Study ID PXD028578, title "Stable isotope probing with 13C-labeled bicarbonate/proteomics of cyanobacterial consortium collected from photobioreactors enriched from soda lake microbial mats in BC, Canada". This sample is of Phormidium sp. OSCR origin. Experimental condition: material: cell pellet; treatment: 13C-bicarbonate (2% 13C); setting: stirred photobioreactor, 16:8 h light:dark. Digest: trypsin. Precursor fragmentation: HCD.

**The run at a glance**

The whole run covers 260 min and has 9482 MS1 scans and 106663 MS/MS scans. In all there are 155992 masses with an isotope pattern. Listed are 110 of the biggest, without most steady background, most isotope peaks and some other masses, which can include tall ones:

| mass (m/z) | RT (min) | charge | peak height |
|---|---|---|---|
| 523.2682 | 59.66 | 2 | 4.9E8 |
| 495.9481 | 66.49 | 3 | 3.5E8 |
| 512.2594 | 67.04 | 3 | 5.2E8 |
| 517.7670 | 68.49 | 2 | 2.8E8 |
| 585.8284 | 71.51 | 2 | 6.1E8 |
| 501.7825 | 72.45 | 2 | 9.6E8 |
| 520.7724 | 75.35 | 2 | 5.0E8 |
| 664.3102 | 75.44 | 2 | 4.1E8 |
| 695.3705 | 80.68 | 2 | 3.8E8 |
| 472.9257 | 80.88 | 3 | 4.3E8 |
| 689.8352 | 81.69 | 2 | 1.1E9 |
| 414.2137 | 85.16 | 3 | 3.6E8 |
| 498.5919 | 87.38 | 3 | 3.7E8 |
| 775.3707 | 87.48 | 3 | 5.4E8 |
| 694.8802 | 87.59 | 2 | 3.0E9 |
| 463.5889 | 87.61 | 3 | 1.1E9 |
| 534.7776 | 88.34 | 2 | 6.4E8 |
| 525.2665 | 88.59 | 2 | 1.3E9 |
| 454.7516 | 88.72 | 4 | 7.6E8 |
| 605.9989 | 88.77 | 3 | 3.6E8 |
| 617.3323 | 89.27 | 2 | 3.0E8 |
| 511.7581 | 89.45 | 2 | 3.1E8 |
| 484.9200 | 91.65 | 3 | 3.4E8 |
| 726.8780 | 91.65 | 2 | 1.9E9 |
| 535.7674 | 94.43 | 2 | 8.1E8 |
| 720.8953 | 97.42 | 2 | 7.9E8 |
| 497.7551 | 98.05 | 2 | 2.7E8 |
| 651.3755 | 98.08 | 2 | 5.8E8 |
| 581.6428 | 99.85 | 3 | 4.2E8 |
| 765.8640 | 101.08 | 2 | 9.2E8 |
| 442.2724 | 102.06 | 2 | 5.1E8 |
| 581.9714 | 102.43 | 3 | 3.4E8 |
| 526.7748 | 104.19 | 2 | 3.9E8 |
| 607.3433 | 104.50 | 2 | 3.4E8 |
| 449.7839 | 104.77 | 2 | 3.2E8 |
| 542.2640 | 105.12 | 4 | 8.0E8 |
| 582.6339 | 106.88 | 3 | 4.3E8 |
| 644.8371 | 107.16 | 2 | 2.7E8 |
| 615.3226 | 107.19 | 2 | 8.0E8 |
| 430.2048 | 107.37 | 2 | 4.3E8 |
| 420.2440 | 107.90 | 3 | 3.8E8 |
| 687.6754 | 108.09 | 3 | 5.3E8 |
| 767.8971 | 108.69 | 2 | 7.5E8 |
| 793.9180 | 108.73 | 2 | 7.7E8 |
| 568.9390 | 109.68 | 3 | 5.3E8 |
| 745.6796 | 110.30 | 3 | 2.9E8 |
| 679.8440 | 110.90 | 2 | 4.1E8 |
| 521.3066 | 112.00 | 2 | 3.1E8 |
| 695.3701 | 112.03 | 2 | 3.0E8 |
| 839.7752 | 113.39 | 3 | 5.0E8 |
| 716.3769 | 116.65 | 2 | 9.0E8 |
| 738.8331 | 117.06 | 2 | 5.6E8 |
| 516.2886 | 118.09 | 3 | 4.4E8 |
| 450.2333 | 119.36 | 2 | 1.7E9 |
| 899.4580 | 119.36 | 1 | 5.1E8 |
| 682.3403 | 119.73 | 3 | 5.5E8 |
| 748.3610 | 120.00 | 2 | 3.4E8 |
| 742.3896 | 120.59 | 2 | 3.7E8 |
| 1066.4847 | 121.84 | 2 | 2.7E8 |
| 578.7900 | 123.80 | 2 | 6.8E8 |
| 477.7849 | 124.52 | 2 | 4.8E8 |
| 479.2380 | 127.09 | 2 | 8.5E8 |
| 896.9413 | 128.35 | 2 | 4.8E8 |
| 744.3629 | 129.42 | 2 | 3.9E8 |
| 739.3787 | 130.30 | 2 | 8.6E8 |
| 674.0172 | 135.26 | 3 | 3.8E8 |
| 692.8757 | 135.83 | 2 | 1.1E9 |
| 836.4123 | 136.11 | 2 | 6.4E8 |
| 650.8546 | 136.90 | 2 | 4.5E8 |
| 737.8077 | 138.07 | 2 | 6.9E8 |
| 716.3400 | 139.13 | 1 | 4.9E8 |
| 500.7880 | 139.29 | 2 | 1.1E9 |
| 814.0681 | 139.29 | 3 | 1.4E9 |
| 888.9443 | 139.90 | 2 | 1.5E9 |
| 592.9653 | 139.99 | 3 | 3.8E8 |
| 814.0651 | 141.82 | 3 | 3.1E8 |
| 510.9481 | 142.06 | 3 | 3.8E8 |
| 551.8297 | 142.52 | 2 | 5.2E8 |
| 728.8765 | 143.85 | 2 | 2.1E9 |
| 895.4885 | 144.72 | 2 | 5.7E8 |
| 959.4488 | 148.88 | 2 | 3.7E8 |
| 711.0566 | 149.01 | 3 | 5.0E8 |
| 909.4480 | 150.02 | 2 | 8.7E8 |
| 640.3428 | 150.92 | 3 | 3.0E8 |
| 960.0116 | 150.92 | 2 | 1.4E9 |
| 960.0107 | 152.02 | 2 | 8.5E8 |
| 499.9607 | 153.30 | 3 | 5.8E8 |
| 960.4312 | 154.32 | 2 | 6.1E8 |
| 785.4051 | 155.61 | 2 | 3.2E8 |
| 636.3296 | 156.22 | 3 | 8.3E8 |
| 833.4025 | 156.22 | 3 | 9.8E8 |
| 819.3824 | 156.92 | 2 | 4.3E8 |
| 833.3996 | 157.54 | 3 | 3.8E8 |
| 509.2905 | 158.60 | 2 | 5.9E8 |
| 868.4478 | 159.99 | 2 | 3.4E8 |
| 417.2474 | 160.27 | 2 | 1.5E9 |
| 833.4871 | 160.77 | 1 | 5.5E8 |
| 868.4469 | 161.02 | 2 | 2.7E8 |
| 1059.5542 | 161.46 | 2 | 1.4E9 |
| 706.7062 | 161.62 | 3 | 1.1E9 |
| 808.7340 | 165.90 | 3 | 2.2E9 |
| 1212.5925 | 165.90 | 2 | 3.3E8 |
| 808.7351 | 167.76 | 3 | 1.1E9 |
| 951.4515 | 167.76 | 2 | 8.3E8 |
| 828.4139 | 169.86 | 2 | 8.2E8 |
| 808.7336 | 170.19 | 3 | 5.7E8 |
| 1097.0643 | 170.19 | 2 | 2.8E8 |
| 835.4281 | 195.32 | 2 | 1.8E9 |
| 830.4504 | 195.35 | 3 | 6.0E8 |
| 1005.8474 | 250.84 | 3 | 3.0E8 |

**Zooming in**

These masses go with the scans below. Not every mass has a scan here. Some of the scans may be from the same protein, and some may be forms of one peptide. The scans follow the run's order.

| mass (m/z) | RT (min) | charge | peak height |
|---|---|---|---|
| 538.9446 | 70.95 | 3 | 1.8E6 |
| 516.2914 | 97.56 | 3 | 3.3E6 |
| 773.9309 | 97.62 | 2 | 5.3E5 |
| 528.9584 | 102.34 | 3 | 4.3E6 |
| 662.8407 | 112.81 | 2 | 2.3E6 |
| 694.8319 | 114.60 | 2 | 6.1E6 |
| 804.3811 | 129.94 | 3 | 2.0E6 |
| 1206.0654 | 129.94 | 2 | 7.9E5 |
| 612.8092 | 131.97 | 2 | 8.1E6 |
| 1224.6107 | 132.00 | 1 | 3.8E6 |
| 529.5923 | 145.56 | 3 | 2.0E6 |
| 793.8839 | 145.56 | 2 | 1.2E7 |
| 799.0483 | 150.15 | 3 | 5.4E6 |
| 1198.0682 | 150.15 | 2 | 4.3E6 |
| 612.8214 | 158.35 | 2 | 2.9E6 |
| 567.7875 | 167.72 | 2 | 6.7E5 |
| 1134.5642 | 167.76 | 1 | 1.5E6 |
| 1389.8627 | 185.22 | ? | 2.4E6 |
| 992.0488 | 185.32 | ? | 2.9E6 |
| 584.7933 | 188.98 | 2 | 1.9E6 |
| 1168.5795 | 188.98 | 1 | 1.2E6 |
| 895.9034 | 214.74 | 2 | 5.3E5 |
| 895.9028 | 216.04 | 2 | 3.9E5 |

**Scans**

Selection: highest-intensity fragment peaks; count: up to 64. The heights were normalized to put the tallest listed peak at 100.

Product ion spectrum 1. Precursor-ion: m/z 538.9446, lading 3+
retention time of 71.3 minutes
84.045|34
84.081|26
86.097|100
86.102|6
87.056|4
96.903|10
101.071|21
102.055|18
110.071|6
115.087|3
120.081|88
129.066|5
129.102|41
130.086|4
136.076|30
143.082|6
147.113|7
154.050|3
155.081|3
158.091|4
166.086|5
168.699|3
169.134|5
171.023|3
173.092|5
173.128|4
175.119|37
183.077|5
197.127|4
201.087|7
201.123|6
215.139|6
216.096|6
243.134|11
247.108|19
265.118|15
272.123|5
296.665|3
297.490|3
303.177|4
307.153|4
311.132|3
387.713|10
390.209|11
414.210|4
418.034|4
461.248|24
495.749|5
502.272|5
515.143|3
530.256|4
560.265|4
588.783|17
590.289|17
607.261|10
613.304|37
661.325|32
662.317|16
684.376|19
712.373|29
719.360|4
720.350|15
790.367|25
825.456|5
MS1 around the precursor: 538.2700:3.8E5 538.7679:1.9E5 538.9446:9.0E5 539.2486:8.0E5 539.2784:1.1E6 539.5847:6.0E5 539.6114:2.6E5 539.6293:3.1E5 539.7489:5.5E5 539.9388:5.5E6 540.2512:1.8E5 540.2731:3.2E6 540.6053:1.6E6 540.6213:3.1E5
Ranking:
- GRAEAQVLEAEASQR: 99%
Peak assignments:
175.119 y1
303.177 y2
390.209 y3
461.248 y4
590.289 y5
661.325 y6
790.367 y7
414.210 b4
613.304 b6
307.153 b6^2+
712.373 b7
825.456 b8
158.091 y1-NH3
684.376 a7
272.123 internal AEA
84.045 imm(E-H2O)
86.097 imm(L/I)
101.071 imm(Q)
102.055 imm(E)

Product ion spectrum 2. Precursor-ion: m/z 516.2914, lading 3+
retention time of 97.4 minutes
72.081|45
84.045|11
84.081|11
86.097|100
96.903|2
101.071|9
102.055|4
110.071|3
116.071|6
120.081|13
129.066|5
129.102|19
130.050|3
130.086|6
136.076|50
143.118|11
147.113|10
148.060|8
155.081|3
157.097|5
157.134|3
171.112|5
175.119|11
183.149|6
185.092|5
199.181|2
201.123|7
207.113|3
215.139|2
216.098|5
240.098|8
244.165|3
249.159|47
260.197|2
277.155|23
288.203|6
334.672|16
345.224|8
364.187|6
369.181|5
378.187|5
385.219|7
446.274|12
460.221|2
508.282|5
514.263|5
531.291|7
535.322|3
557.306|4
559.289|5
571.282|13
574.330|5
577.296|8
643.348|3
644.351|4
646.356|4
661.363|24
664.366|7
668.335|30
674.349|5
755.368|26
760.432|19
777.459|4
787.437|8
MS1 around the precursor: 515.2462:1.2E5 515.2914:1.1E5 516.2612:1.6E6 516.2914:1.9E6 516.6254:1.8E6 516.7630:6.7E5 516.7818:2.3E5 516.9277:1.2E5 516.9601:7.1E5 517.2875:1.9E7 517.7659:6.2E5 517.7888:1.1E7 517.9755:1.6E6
Ranking:
- VKAYDPIVSQTGLR: 98%
Peak assignments:
175.119 y1
288.203 y2
345.224 y3
446.274 y4
574.330 y5
661.363 y6
760.432 y7
577.296 b5
674.349 b6
787.437 b7
557.306 y5-NH3
643.348 y6-H2O
559.289 b5-H2O
385.219 b7-H2O^2+
646.356 a6
143.118 internal GL-CO
171.112 internal GL
216.098 internal SQ
72.081 imm(V)
84.045 imm(Q-NH3)
84.081 imm(K-NH3)
86.097 imm(L/I)
101.071 imm(Q)
136.076 imm(Y)

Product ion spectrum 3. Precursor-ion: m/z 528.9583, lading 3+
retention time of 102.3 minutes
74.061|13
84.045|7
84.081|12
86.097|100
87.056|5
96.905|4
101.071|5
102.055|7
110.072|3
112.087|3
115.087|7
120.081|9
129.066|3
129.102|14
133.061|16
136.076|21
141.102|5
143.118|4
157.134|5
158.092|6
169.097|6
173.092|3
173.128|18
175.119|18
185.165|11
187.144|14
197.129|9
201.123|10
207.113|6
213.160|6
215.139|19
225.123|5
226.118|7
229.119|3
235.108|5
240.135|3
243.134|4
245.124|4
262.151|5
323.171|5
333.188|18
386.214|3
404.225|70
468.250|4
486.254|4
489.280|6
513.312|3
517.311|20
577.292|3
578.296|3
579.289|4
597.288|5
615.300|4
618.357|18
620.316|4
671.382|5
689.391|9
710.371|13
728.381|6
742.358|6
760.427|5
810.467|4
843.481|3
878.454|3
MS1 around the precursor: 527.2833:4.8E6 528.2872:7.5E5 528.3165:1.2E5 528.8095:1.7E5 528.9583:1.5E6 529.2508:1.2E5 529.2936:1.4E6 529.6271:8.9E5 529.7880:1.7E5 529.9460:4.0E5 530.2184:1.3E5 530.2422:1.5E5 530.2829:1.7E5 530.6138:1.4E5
Ranking:
- EIDKELPAATIAASR: 99%
Peak assignments:
175.119 y1
262.151 y2
333.188 y3
404.225 y4
517.311 y5
618.357 y6
689.391 y7
760.427 y8
243.134 b2
486.254 b4
615.300 b5
728.381 b6
158.092 y1-NH3
245.124 y2-NH3
386.214 y4-H2O
671.382 y7-H2O
225.123 b2-H2O
468.250 b4-H2O
597.288 b5-H2O
710.371 b6-H2O
878.454 b8-H2O
102.055 a1
215.139 a2
141.102 internal PA-CO
169.097 internal PA
173.092 internal AT
201.123 internal ID-CO
229.119 internal ID
240.135 internal PAA
74.061 imm(T)
84.045 imm(E-H2O)
84.081 imm(K-NH3)
86.097 imm(L/I)
112.087 imm(R-NH3)

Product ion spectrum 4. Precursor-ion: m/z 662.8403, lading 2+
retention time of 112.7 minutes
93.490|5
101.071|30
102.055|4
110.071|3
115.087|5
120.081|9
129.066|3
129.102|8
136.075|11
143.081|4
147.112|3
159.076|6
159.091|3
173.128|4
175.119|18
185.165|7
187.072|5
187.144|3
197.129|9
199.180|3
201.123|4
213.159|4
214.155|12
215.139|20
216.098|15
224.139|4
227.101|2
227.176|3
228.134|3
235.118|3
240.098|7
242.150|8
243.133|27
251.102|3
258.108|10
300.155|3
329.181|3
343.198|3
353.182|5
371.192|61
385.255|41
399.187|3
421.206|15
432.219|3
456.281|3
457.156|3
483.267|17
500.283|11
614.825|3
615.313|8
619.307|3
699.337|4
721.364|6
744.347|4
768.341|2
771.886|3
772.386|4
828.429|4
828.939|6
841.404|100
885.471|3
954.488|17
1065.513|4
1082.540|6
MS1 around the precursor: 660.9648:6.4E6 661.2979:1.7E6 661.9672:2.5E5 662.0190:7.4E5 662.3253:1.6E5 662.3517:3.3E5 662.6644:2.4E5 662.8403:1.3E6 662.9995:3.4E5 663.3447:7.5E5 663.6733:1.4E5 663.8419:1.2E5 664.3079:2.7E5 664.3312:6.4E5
Ranking:
- IEQLPEDDPLR: 99%
Peak assignments:
175.119 y1
385.255 y3
500.283 y4
615.313 y5
744.347 y6
841.404 y7
421.206 y7^2+
954.488 y8
1082.540 y9
243.133 b2
371.192 b3
1065.513 y9-NH3
353.182 b3-H2O
215.139 a2
343.198 a3
214.155 internal QL-CO
227.101 internal PE
240.098 internal EQ-H2O
242.150 internal QL
258.108 internal EQ
457.156 internal PEDD
101.071 imm(Q)
102.055 imm(E)

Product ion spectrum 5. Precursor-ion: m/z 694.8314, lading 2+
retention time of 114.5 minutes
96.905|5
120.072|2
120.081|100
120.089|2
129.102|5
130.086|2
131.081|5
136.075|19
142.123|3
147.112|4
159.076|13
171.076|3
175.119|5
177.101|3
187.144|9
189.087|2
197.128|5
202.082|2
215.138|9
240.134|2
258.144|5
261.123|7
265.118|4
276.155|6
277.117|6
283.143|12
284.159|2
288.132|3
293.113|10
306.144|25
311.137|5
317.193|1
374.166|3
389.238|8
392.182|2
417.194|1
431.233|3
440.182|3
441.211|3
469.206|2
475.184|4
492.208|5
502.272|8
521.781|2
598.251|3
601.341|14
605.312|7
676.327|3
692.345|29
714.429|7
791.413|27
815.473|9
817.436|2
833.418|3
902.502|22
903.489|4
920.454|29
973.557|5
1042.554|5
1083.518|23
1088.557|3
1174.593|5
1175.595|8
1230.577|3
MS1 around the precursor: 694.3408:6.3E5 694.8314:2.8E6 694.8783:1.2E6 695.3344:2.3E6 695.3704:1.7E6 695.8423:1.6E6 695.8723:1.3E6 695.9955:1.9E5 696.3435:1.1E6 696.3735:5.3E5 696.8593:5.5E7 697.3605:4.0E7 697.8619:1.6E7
Ranking:
- TGFYEVSSEIEK: 99%
Peak assignments:
147.112 y1
276.155 y2
389.238 y3
605.312 y5
692.345 y6
791.413 y7
920.454 y8
1083.518 y9
1230.577 y10
159.076 b2
306.144 b3
469.206 b4
598.251 b5
129.102 y1-H2O
130.086 y1-NH3
258.144 y2-H2O
288.132 b3-H2O
131.081 a2
441.211 a4
265.118 internal YE-CO
283.143 internal FY-CO
293.113 internal YE
311.137 internal FY
392.182 internal YEV
417.194 internal SSEI
440.182 internal FYE
120.081 imm(F)
136.075 imm(Y)
Probable second peptide in the scan: ITSNASTIVANAAR (2+, m/z 694.88): y1 175.119, b2 215.138, y3 317.193, y4 431.233, y5 502.272, y6 601.341, y7 714.429, y8 815.473, y9 902.502

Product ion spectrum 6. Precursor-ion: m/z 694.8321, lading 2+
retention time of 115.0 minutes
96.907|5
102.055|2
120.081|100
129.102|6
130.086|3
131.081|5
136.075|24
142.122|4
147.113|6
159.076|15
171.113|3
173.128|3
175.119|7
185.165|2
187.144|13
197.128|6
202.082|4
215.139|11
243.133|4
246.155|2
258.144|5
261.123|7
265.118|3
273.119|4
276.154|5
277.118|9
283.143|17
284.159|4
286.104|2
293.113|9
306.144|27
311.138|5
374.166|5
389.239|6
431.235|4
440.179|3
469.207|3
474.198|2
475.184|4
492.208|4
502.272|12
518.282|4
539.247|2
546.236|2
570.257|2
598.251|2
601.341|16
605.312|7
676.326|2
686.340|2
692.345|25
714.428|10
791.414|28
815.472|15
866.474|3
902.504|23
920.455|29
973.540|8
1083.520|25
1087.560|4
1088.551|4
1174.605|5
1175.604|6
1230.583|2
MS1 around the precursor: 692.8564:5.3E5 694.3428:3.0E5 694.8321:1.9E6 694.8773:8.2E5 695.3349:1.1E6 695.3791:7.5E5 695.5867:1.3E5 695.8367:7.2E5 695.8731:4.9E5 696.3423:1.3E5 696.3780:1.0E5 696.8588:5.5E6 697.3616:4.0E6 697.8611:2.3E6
Same precursor as scan 5. Recurring here: that scan's y2, y3, y5, y6, y7, y8, y9 and y10.
Ranking:
- TGFYEVSSEIEK: 99%
Peak assignments:
147.113 y1
276.154 y2
389.239 y3
518.282 y4
605.312 y5
692.345 y6
791.414 y7
920.455 y8
1083.520 y9
1230.583 y10
159.076 b2
306.144 b3
469.207 b4
598.251 b5
129.102 y1-H2O
130.086 y1-NH3
258.144 y2-H2O
131.081 a2
570.257 a5
215.139 internal EI-CO
243.133 internal EI
265.118 internal YE-CO
283.143 internal FY-CO
293.113 internal YE
311.138 internal FY
440.179 internal FYE
539.247 internal FYEV
102.055 imm(E)
120.081 imm(F)
136.075 imm(Y)

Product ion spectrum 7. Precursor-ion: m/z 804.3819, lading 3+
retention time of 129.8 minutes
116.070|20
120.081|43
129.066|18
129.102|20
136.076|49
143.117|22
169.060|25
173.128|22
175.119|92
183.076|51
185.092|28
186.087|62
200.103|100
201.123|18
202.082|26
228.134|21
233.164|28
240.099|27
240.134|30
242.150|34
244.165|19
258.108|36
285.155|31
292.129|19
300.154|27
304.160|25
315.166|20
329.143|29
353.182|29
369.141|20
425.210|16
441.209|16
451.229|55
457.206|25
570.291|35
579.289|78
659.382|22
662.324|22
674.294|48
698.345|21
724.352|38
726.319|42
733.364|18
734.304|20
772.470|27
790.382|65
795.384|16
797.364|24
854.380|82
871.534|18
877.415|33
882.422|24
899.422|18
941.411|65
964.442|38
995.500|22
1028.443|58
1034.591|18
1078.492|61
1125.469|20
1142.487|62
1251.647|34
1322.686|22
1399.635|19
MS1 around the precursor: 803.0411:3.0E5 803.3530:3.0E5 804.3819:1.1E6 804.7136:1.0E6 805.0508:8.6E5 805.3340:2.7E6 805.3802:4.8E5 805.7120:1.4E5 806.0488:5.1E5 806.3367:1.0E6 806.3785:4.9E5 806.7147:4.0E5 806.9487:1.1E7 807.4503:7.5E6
Ranking:
- AQEQLQNSLGSLNSSGAM[Oxidation]GAFER: 99%
Peak assignments:
175.119 y1
304.160 y2
451.229 y3
579.289 y5
726.319 y6
797.364 y7
854.380 y8
941.411 y9
1028.443 y10
1142.487 y11
1399.635 y14
200.103 b2
329.143 b3
457.206 b4
570.291 b5
698.345 b6
899.422 b8
662.324 y6-CH4SO
733.364 y7-CH4SO
790.382 y8-CH4SO
877.415 y9-CH4SO
964.442 y10-CH4SO
1078.492 y11-CH4SO
1125.469 y11-NH3
183.076 b2-NH3
1251.647 b12-H2O
129.066 internal GA
173.128 internal SL-CO
201.123 internal SL
202.082 internal NS
228.134 internal LN
240.099 internal QE-H2O
242.150 internal QL
258.108 internal QE
315.166 internal NSL
120.081 imm(F)

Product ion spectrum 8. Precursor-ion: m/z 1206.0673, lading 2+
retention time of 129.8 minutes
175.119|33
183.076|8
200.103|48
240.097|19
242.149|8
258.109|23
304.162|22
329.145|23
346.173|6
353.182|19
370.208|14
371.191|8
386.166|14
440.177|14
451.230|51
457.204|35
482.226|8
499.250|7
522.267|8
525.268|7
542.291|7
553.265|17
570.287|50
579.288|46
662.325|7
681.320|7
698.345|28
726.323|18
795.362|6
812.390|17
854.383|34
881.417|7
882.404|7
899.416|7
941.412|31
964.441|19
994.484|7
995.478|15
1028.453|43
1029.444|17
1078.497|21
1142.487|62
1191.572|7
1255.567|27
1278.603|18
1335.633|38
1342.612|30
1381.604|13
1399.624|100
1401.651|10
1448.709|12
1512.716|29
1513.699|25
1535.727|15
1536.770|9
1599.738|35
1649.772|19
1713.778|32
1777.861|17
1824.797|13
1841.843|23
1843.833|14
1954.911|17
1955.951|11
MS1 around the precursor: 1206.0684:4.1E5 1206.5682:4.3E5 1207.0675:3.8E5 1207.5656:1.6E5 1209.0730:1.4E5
The same neutral mass as scan 7, at another charge and at about the same time. The peaks in common include that scan's y3, y5, y6, y8, y9, y10, y11 and y14.
Ranking:
- AQEQLQNSLGSLNSSGAM[Oxidation]GAFER: 99%
Peak assignments:
175.119 y1
304.162 y2
451.230 y3
522.267 y4
579.288 y5
726.323 y6
854.383 y8
941.412 y9
1028.453 y10
1142.487 y11
1255.567 y12
1342.612 y13
1399.624 y14
1512.716 y15
1599.738 y16
1713.778 y17
1841.843 y18
1954.911 y19
200.103 b2
329.145 b3
457.204 b4
570.287 b5
698.345 b6
812.390 b7
899.416 b8
662.325 y6-CH4SO
964.441 y10-CH4SO
1078.497 y11-CH4SO
1191.572 y12-CH4SO
1278.603 y13-CH4SO
1335.633 y14-CH4SO
1381.604 y14-H2O
1448.709 y15-CH4SO
1824.797 y18-NH3
183.076 b2-NH3
440.177 b4-NH3
553.265 b5-NH3
681.320 b6-NH3
795.362 b7-NH3
881.417 b8-H2O
882.404 b8-NH3
994.484 b9-H2O
995.478 b9-NH3
542.291 a5
240.097 internal QE-H2O
242.149 internal QL
258.109 internal QE
353.182 internal EQL-H2O
370.208 internal QLQ
371.191 internal EQL
386.166 internal QEQ
499.250 internal QEQL

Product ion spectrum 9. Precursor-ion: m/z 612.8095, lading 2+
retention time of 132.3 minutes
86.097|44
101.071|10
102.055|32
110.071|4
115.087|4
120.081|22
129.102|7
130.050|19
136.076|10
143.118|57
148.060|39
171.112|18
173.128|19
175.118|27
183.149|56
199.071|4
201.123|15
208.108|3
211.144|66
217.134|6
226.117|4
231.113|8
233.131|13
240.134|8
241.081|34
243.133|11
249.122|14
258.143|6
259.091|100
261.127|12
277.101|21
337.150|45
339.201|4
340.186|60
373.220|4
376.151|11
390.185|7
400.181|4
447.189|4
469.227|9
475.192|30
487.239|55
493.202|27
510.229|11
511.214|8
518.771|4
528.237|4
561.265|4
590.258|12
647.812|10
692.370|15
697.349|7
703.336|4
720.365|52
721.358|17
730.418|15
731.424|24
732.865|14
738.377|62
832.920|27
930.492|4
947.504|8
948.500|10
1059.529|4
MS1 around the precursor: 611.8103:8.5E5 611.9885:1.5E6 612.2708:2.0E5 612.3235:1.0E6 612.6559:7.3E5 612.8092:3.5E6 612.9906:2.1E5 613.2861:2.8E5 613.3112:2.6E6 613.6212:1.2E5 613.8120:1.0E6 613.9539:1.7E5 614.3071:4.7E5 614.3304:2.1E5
Ranking:
- QPQSSPLPLEE: 99%
Peak assignments:
148.060 y1
277.101 y2
390.185 y3
487.239 y4
226.117 b2
528.237 b5
738.377 b7
948.500 b9
130.050 y1-H2O
259.091 y2-H2O
469.227 y4-H2O
208.108 b2-H2O
337.150 b3-NH3
510.229 b5-H2O
511.214 b5-NH3
720.365 b7-H2O
721.358 b7-NH3
930.492 b9-H2O
1059.529 b10-H2O
101.071 a1
183.149 internal PL-CO
211.144 internal PL
243.133 internal LE
340.186 internal PLE
400.181 internal PQSS
86.097 imm(L/I)
102.055 imm(E)

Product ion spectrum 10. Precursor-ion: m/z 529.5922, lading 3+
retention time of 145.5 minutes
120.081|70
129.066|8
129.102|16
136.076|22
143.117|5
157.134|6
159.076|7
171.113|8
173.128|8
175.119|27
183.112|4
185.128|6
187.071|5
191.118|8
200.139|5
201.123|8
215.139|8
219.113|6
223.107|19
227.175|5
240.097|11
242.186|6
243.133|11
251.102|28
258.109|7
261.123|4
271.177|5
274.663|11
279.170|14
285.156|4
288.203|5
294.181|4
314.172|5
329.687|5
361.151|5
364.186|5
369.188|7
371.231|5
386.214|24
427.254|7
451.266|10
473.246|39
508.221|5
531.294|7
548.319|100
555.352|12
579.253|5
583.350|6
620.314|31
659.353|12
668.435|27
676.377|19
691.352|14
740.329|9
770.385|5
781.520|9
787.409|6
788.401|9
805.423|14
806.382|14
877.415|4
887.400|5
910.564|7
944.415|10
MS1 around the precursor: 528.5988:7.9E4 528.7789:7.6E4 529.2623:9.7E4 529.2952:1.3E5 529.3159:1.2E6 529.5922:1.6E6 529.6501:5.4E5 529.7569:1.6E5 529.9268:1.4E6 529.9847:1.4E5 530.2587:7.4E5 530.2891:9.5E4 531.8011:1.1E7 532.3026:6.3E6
Ranking:
- LSAGYFAADAFSPNR: 99%
Peak assignments:
175.119 y1
386.214 y3
473.246 y4
620.314 y5
691.352 y6
806.382 y7
877.415 y8
201.123 b2
369.188 y3-NH3
183.112 b2-H2O
173.128 a2
258.109 internal AAD
120.081 imm(F)
136.076 imm(Y)

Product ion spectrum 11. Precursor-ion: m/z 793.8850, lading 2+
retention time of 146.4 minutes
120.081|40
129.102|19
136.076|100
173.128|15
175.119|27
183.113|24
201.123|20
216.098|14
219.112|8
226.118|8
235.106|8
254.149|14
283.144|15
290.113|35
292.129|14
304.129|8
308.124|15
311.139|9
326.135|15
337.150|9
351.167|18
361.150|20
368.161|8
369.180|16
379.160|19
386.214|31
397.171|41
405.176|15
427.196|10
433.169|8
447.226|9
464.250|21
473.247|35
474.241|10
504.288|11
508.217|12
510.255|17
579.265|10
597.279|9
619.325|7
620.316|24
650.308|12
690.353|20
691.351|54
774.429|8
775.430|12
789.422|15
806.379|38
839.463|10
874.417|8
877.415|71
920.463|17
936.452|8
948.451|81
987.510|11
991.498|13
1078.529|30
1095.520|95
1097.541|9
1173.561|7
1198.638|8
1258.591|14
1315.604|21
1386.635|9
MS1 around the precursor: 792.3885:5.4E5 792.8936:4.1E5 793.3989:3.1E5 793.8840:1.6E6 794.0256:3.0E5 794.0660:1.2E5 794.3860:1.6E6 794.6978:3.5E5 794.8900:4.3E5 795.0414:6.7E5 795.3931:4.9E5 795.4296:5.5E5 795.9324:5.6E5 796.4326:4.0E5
The same neutral mass as scan 10, in a different charge state. The peaks in common include scan 10's b2, y1, y3, y4, y5, y6, y7 and y8.
Ranking:
- LSAGYFAADAFSPNR: 99%
Peak assignments:
175.119 y1
386.214 y3
473.247 y4
620.316 y5
691.351 y6
806.379 y7
877.415 y8
948.451 y9
1095.520 y10
1258.591 y11
1315.604 y12
1386.635 y13
201.123 b2
183.113 b2-H2O
254.149 b3-H2O
173.128 a2
216.098 internal SAG
219.112 internal FA
235.106 internal FS
283.144 internal YF-CO
292.129 internal AGY
311.139 internal YF
368.161 internal GYF
379.160 internal SAGY
405.176 internal FAAD
120.081 imm(F)
136.076 imm(Y)

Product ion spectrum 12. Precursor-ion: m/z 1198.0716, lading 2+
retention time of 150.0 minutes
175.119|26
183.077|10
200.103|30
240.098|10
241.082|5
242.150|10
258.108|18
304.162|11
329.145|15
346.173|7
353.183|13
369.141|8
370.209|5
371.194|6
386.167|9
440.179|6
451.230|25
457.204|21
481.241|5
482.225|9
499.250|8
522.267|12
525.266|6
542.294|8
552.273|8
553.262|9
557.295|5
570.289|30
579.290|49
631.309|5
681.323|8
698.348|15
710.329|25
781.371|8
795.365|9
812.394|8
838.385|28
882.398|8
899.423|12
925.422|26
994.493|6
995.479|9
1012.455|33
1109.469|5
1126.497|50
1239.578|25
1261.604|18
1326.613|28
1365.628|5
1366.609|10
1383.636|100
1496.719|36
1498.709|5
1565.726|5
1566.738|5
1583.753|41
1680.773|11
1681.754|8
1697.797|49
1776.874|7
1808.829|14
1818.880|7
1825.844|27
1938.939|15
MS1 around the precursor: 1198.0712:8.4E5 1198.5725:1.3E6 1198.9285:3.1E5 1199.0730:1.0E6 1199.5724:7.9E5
Relative to scan 8, the neutral mass is about 15.99 Da lighter. Shared peaks include that scan's b6, b7, b8, y1, y2, y3, y4 and y5. Shifted by that mass: scan 8's y6 to 710.329, y8 to 838.385, y9 to 925.422, y10 to 1012.455, y11 to 1126.497.
Ranking:
- AQEQLQNSLGSLNSSGAMGAFER: 99%
Peak assignments:
175.119 y1
304.162 y2
451.230 y3
522.267 y4
579.290 y5
710.329 y6
781.371 y7
838.385 y8
925.422 y9
1012.455 y10
1126.497 y11
1239.578 y12
1326.613 y13
1383.636 y14
1496.719 y15
1583.753 y16
1697.797 y17
1825.844 y18
1938.939 y19
200.103 b2
329.145 b3
457.204 b4
570.289 b5
698.348 b6
812.394 b7
899.423 b8
1109.469 y11-NH3
1365.628 y14-H2O
1366.609 y14-NH3
1566.738 y16-NH3
1680.773 y17-NH3
1808.829 y18-NH3
183.077 b2-NH3
440.179 b4-NH3
552.273 b5-H2O
553.262 b5-NH3
681.323 b6-NH3
795.365 b7-NH3
882.398 b8-NH3
994.493 b9-H2O
995.479 b9-NH3
542.294 a5
240.098 internal QE-H2O
242.150 internal QL
258.108 internal QE
353.183 internal EQL-H2O
370.209 internal QLQ
371.194 internal EQL
386.167 internal QEQ
499.250 internal QEQL

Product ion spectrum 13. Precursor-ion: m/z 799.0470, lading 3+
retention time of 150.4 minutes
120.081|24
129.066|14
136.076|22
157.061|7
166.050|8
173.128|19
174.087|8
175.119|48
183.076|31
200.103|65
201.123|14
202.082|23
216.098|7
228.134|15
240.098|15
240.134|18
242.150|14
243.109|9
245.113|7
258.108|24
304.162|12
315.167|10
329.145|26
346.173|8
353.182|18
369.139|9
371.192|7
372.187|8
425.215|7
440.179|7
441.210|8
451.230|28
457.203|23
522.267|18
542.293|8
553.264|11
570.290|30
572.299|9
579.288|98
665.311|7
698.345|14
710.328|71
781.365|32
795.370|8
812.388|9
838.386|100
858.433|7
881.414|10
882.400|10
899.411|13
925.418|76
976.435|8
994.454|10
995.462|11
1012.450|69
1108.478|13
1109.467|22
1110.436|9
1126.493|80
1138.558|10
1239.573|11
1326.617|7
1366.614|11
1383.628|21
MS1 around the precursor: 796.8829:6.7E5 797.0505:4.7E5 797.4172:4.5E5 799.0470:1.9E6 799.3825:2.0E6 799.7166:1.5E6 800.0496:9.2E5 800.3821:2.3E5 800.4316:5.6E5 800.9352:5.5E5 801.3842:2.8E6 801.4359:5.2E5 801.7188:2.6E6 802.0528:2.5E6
The same neutral mass as scan 12, at another charge and at about the same time. The peaks in common include that scan's y7, y8, y9, y10, y11, y12, y13 and y14.
Ranking:
- AQEQLQNSLGSLNSSGAMGAFER: 99%
Peak assignments:
175.119 y1
304.162 y2
451.230 y3
522.267 y4
579.288 y5
710.328 y6
781.365 y7
838.386 y8
925.418 y9
1012.450 y10
1126.493 y11
1239.573 y12
1326.617 y13
1383.628 y14
200.103 b2
329.145 b3
457.203 b4
570.290 b5
698.345 b6
812.388 b7
1108.478 y11-H2O
1109.467 y11-NH3
1366.614 y14-NH3
183.076 b2-NH3
440.179 b4-NH3
553.264 b5-NH3
795.370 b7-NH3
881.414 b8-H2O
882.400 b8-NH3
542.293 a5
129.066 internal GA
173.128 internal SL-CO
174.087 internal NS-CO
201.123 internal SL
202.082 internal NS
216.098 internal SGA
228.134 internal LN
240.098 internal QE-H2O
242.150 internal QL
243.109 internal QN
258.108 internal QE
315.167 internal NSL
353.182 internal EQL-H2O
371.192 internal EQL
372.187 internal NSLG
120.081 imm(F)

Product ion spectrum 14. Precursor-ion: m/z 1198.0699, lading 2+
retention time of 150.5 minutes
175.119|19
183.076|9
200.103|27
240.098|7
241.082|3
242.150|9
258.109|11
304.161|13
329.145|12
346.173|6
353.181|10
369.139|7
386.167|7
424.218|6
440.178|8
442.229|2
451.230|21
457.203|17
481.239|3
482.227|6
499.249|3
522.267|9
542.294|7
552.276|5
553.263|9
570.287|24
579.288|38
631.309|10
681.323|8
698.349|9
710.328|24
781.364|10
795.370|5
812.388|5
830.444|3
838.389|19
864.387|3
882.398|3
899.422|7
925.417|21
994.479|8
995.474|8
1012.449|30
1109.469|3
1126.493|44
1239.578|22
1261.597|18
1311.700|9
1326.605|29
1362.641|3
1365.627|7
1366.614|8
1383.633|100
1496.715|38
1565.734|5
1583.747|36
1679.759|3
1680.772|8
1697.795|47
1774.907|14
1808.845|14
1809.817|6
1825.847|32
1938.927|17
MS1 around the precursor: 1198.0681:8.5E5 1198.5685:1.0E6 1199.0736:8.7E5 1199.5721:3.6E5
Same precursor as scan 12. Recurring here: scan 12's y12, y13, y14, y15, y16, y17, y18 and y19.
Ranking:
- AQEQLQNSLGSLNSSGAMGAFER: 99%
Peak assignments:
175.119 y1
304.161 y2
451.230 y3
522.267 y4
579.288 y5
710.328 y6
781.364 y7
838.389 y8
925.417 y9
1012.449 y10
1126.493 y11
1239.578 y12
1326.605 y13
1383.633 y14
1496.715 y15
1583.747 y16
1697.795 y17
1825.847 y18
1938.927 y19
200.103 b2
329.145 b3
457.203 b4
570.287 b5
698.349 b6
812.388 b7
899.422 b8
1109.469 y11-NH3
1365.627 y14-H2O
1366.614 y14-NH3
1565.734 y16-H2O
1680.772 y17-NH3
183.076 b2-NH3
440.178 b4-NH3
552.276 b5-H2O
553.263 b5-NH3
681.323 b6-NH3
882.398 b8-NH3
995.474 b9-NH3
542.294 a5
240.098 internal QE-H2O
242.150 internal QL
258.109 internal QE
386.167 internal QEQ
499.249 internal QEQL

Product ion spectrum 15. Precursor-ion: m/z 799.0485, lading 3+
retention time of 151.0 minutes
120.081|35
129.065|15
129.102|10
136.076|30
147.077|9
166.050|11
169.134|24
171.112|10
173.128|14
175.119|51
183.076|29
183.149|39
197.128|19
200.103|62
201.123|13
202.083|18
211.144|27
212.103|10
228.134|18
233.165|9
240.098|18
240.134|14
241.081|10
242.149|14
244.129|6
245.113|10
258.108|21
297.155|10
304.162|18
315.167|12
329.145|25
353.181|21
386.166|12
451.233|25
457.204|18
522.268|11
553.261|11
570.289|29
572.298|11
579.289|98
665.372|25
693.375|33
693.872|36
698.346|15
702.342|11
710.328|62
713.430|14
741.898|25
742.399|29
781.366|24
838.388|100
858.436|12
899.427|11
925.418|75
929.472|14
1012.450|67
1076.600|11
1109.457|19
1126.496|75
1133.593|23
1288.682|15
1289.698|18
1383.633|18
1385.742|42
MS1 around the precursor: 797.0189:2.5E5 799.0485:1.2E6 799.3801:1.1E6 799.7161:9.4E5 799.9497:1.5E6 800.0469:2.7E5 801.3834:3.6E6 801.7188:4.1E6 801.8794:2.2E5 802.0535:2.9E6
The same neutral mass as scan 14, in a different charge state. Shared peaks include that scan's y5, y6, y7, y8, y9, y10, y11 and y14.
Ranking:
- AQEQLQNSLGSLNSSGAMGAFER: 99%
Peak assignments:
175.119 y1
304.162 y2
451.233 y3
522.268 y4
579.289 y5
710.328 y6
781.366 y7
838.388 y8
925.418 y9
1012.450 y10
1126.496 y11
1383.633 y14
200.103 b2
329.145 b3
457.204 b4
570.289 b5
698.346 b6
899.427 b8
183.076 b2-NH3
553.261 b5-NH3
129.065 internal GA
171.112 internal LG
173.128 internal SL-CO
201.123 internal SL
202.083 internal NS
228.134 internal LN
240.098 internal QE-H2O
242.149 internal QL
258.108 internal QE
297.155 internal NSL-H2O
315.167 internal NSL
386.166 internal QEQ
120.081 imm(F)

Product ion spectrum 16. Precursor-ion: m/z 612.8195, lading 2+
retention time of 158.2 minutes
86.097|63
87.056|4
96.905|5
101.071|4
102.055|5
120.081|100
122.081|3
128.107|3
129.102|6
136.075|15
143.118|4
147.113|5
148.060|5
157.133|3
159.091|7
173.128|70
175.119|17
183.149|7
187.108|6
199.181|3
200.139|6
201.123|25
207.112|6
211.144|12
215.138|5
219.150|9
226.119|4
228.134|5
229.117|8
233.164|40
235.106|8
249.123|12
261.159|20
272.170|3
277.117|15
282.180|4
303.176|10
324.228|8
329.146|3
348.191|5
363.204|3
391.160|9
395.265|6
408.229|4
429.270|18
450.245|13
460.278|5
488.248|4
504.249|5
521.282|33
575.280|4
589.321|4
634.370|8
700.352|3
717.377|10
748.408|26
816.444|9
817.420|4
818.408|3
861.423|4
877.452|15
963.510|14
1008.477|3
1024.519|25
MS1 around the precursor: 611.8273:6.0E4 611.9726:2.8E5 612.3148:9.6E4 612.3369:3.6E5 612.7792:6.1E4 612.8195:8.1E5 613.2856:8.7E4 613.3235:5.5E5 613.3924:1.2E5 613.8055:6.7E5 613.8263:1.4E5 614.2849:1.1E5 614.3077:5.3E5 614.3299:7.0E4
Ranking:
- SIFENIAFGAR: 99%
Peak assignments:
175.119 y1
303.176 y3
450.245 y4
521.282 y5
634.370 y6
748.408 y7
877.452 y8
1024.519 y9
201.123 b2
348.191 b3
173.128 a2
200.139 internal NI-CO
228.134 internal NI
233.164 internal IF-CO
249.123 internal FE-CO
261.159 internal IF
277.117 internal FE
391.160 internal FEN
86.097 imm(L/I)
87.056 imm(N)
102.055 imm(E)
120.081 imm(F)

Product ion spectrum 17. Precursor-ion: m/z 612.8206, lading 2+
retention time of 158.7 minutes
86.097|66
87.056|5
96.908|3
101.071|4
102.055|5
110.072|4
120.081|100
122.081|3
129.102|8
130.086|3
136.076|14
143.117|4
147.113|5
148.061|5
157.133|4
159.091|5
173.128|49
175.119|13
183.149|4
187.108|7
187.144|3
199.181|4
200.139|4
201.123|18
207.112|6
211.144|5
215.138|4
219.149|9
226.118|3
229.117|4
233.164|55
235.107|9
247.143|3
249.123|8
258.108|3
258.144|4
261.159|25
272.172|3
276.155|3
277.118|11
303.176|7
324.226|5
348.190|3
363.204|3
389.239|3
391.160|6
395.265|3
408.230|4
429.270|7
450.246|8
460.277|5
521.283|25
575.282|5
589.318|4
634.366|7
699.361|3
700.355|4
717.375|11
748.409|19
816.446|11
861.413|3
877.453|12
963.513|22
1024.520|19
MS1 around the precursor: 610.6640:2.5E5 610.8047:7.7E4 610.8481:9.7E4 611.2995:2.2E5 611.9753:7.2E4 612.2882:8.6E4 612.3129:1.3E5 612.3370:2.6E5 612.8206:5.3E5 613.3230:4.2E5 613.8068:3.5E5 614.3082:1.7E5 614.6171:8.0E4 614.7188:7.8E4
The same precursor as scan 16. The peaks in common include that scan's y1, y3, y4, y5, y6, y7, y8 and y9.
Ranking:
- SIFENIAFGAR: 99%
Peak assignments:
175.119 y1
303.176 y3
450.246 y4
521.283 y5
634.366 y6
748.409 y7
877.453 y8
1024.520 y9
201.123 b2
348.190 b3
173.128 a2
233.164 internal IF-CO
249.123 internal FE-CO
261.159 internal IF
277.118 internal FE
391.160 internal FEN
86.097 imm(L/I)
87.056 imm(N)
102.055 imm(E)
120.081 imm(F)

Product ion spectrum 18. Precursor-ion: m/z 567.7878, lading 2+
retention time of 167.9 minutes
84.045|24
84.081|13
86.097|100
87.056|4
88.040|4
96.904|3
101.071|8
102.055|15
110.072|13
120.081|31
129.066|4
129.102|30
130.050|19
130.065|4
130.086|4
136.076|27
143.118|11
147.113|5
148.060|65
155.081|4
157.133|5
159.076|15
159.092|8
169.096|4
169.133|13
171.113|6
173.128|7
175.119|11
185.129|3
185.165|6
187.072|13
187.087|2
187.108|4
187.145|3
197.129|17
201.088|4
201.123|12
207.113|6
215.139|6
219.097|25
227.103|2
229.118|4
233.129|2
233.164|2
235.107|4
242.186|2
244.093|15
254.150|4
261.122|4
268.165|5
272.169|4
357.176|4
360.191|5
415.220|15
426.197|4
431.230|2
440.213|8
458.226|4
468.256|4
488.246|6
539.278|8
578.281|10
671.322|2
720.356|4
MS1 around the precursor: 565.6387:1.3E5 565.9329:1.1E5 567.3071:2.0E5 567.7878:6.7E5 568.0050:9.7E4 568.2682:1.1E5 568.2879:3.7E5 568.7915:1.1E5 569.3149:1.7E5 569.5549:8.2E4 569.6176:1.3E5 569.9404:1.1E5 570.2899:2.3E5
Ranking:
- DAGLTVYPVAE: 99%
Peak assignments:
148.060 y1
219.097 y2
415.220 y4
578.281 y5
187.072 b2
244.093 b3
357.176 b4
458.226 b5
720.356 b7
130.050 y1-H2O
201.088 y2-H2O
440.213 b5-H2O
539.278 b6-H2O
88.040 a1
159.076 a2
101.071 internal AG-CO
129.066 internal AG
143.118 internal GL-CO
169.133 internal PV-CO
171.113 internal GL
173.128 internal TV-CO
187.145 internal LT-CO
197.129 internal PV
201.123 internal TV
215.139 internal LT
233.129 internal YP-CO
261.122 internal YP
268.165 internal PVA
360.191 internal VYP
431.230 internal YPVA
84.045 imm(E-H2O)
86.097 imm(L/I)
102.055 imm(E)
136.076 imm(Y)

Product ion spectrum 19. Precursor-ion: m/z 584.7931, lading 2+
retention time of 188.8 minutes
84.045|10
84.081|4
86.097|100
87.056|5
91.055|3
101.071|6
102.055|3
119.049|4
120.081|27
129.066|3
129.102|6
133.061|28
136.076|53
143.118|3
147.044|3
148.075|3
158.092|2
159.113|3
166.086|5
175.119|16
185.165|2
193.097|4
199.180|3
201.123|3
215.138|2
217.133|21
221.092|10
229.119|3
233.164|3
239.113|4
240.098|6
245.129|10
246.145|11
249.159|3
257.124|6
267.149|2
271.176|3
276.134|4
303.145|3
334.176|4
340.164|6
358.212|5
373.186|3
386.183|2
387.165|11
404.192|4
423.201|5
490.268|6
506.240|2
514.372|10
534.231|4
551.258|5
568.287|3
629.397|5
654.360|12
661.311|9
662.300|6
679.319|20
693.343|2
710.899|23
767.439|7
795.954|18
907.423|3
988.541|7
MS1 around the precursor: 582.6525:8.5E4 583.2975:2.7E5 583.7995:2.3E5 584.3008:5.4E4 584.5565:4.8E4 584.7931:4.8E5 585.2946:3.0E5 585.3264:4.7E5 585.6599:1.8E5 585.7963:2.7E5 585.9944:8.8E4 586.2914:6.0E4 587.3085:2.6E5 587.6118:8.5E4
Ranking:
- QQFFQPFIN: 99%
Peak assignments:
133.061 y1
246.145 y2
490.268 y4
257.124 b2
404.192 b3
551.258 b4
679.319 b5
229.119 y2-NH3
239.113 b2-H2O
240.098 b2-NH3
386.183 b3-H2O
387.165 b3-NH3
534.231 b4-NH3
661.311 b5-H2O
662.300 b5-NH3
101.071 a1
217.133 internal PF-CO
245.129 internal PF
276.134 internal QF
358.212 internal PFI
373.186 internal FQP
423.201 internal QFF
84.045 imm(Q-NH3)
86.097 imm(L/I)
87.056 imm(N)
120.081 imm(F)

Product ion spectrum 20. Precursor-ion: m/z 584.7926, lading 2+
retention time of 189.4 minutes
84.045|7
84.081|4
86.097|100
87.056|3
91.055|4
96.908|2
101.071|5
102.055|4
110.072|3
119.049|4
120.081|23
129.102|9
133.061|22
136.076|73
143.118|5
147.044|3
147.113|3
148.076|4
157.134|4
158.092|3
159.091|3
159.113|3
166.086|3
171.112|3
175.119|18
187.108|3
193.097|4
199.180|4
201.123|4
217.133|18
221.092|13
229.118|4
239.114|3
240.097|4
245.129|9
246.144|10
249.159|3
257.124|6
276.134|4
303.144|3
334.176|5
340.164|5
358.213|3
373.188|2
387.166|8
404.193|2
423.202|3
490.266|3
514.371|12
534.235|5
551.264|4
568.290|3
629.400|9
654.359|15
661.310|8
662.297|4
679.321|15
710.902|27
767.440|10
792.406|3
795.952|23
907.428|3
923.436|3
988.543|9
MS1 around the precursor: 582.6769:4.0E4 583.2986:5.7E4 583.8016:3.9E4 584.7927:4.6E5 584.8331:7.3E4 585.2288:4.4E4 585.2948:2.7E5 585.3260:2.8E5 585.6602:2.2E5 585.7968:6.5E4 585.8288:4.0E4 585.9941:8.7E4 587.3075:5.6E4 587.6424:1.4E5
The same precursor as scan 19. Recurring here: scan 19's b2, b3, b4, b5, y1, y2 and y4.
Ranking:
- QQFFQPFIN: 99%
Peak assignments:
133.061 y1
246.144 y2
490.266 y4
257.124 b2
404.193 b3
551.264 b4
679.321 b5
923.436 b7
229.118 y2-NH3
239.114 b2-H2O
240.097 b2-NH3
387.166 b3-NH3
534.235 b4-NH3
661.310 b5-H2O
662.297 b5-NH3
101.071 a1
358.213 internal PFI
373.188 internal FQP
423.202 internal QFF
84.045 imm(Q-NH3)
86.097 imm(L/I)
87.056 imm(N)
120.081 imm(F)

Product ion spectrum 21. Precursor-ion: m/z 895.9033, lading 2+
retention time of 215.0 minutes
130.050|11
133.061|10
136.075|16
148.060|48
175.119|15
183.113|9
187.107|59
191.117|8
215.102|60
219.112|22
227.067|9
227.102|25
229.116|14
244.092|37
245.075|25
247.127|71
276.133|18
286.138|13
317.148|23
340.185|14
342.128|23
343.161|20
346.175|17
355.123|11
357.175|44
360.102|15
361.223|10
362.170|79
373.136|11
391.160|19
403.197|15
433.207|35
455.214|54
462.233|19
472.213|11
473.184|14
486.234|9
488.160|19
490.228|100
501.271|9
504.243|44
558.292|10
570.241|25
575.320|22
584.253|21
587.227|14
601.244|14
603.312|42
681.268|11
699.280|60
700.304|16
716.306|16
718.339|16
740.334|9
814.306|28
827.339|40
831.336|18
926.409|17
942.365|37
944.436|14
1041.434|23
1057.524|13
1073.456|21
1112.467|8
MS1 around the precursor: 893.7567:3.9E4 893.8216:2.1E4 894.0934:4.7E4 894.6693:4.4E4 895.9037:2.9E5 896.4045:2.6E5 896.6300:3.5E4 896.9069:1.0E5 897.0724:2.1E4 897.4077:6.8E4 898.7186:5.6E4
Ranking:
- DVFAGIDPELDEDQVE: 99%
Peak assignments:
148.060 y1
247.127 y2
1073.456 y9
215.102 b2
362.170 b3
433.207 b4
490.228 b5
603.312 b6
718.339 b7
944.436 b9
1057.524 b10
130.050 y1-H2O
229.116 y2-H2O
357.175 y3-H2O
473.184 y4-NH3
601.244 y5-H2O
472.213 b5-H2O
187.107 a2
462.233 a5
575.320 a6
191.117 internal FA-CO
219.112 internal FA
227.067 internal DE-H2O
227.102 internal PE
244.092 internal DQ
245.075 internal DE
276.133 internal FAG
286.138 internal GID
340.185 internal PEL
342.128 internal DPE
343.161 internal DQV
355.123 internal EDQ-H2O
360.102 internal DED
373.136 internal EDQ
455.214 internal IDPE
488.160 internal DEDQ
584.253 internal PELDE
699.280 internal PELDED

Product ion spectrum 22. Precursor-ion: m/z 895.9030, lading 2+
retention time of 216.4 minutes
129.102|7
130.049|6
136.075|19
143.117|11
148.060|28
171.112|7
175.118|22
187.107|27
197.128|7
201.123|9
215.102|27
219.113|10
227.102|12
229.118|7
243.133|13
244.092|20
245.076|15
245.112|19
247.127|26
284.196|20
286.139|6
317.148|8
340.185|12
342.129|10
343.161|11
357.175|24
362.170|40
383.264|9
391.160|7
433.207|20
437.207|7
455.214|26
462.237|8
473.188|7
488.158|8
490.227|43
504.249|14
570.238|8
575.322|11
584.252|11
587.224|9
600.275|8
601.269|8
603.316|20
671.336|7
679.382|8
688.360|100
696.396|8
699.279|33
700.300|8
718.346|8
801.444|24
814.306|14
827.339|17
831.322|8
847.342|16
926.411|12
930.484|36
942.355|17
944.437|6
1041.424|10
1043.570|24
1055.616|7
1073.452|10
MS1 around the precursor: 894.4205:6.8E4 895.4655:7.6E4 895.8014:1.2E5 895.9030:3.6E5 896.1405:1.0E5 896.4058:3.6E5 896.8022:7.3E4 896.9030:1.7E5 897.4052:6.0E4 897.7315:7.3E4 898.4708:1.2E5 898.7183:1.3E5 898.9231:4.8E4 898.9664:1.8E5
Same precursor as scan 21. The peaks in common include that scan's b4, b5, b6, b7, b9, y1, y2 and y9.
Ranking:
- DVFAGIDPELDEDQVE: 99%
Peak assignments:
148.060 y1
247.127 y2
1073.452 y9
215.102 b2
362.170 b3
433.207 b4
490.227 b5
603.316 b6
718.346 b7
944.437 b9
130.049 y1-H2O
229.118 y2-H2O
357.175 y3-H2O
473.188 y4-NH3
926.411 b9-H2O
187.107 a2
462.237 a5
286.139 internal GID
340.185 internal PEL
342.129 internal DPE
343.161 internal DQV
455.214 internal IDPE
488.158 internal DEDQ
584.252 internal PELDE
699.279 internal PELDED

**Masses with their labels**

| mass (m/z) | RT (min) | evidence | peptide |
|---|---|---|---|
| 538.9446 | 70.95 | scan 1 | GRAEAQVLEAEASQR |
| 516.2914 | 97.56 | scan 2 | VKAYDPIVSQTGLR |
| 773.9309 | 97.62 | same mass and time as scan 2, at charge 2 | VKAYDPIVSQTGLR |
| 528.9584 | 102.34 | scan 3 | EIDKELPAATIAASR |
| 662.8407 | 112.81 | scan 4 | IEQLPEDDPLR |
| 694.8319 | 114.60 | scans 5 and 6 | TGFYEVSSEIEK |
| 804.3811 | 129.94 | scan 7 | AQEQLQNSLGSLNSSGAM[Oxidation]GAFER |
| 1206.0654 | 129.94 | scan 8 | AQEQLQNSLGSLNSSGAM[Oxidation]GAFER |
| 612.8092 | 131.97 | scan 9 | QPQSSPLPLEE |
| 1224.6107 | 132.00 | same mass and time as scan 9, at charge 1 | QPQSSPLPLEE |
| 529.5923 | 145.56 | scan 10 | LSAGYFAADAFSPNR |
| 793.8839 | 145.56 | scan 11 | LSAGYFAADAFSPNR |
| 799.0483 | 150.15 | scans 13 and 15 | AQEQLQNSLGSLNSSGAMGAFER |
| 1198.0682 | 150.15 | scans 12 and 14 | AQEQLQNSLGSLNSSGAMGAFER |
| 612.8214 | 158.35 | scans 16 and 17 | SIFENIAFGAR |
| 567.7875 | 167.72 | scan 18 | DAGLTVYPVAE |
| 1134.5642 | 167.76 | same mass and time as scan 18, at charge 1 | DAGLTVYPVAE |
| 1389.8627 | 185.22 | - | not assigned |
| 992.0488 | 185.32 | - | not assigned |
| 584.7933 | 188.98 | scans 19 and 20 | QQFFQPFIN |
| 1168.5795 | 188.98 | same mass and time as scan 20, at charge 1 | QQFFQPFIN |
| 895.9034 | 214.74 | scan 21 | DVFAGIDPELDEDQVE |
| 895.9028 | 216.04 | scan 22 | DVFAGIDPELDEDQVE |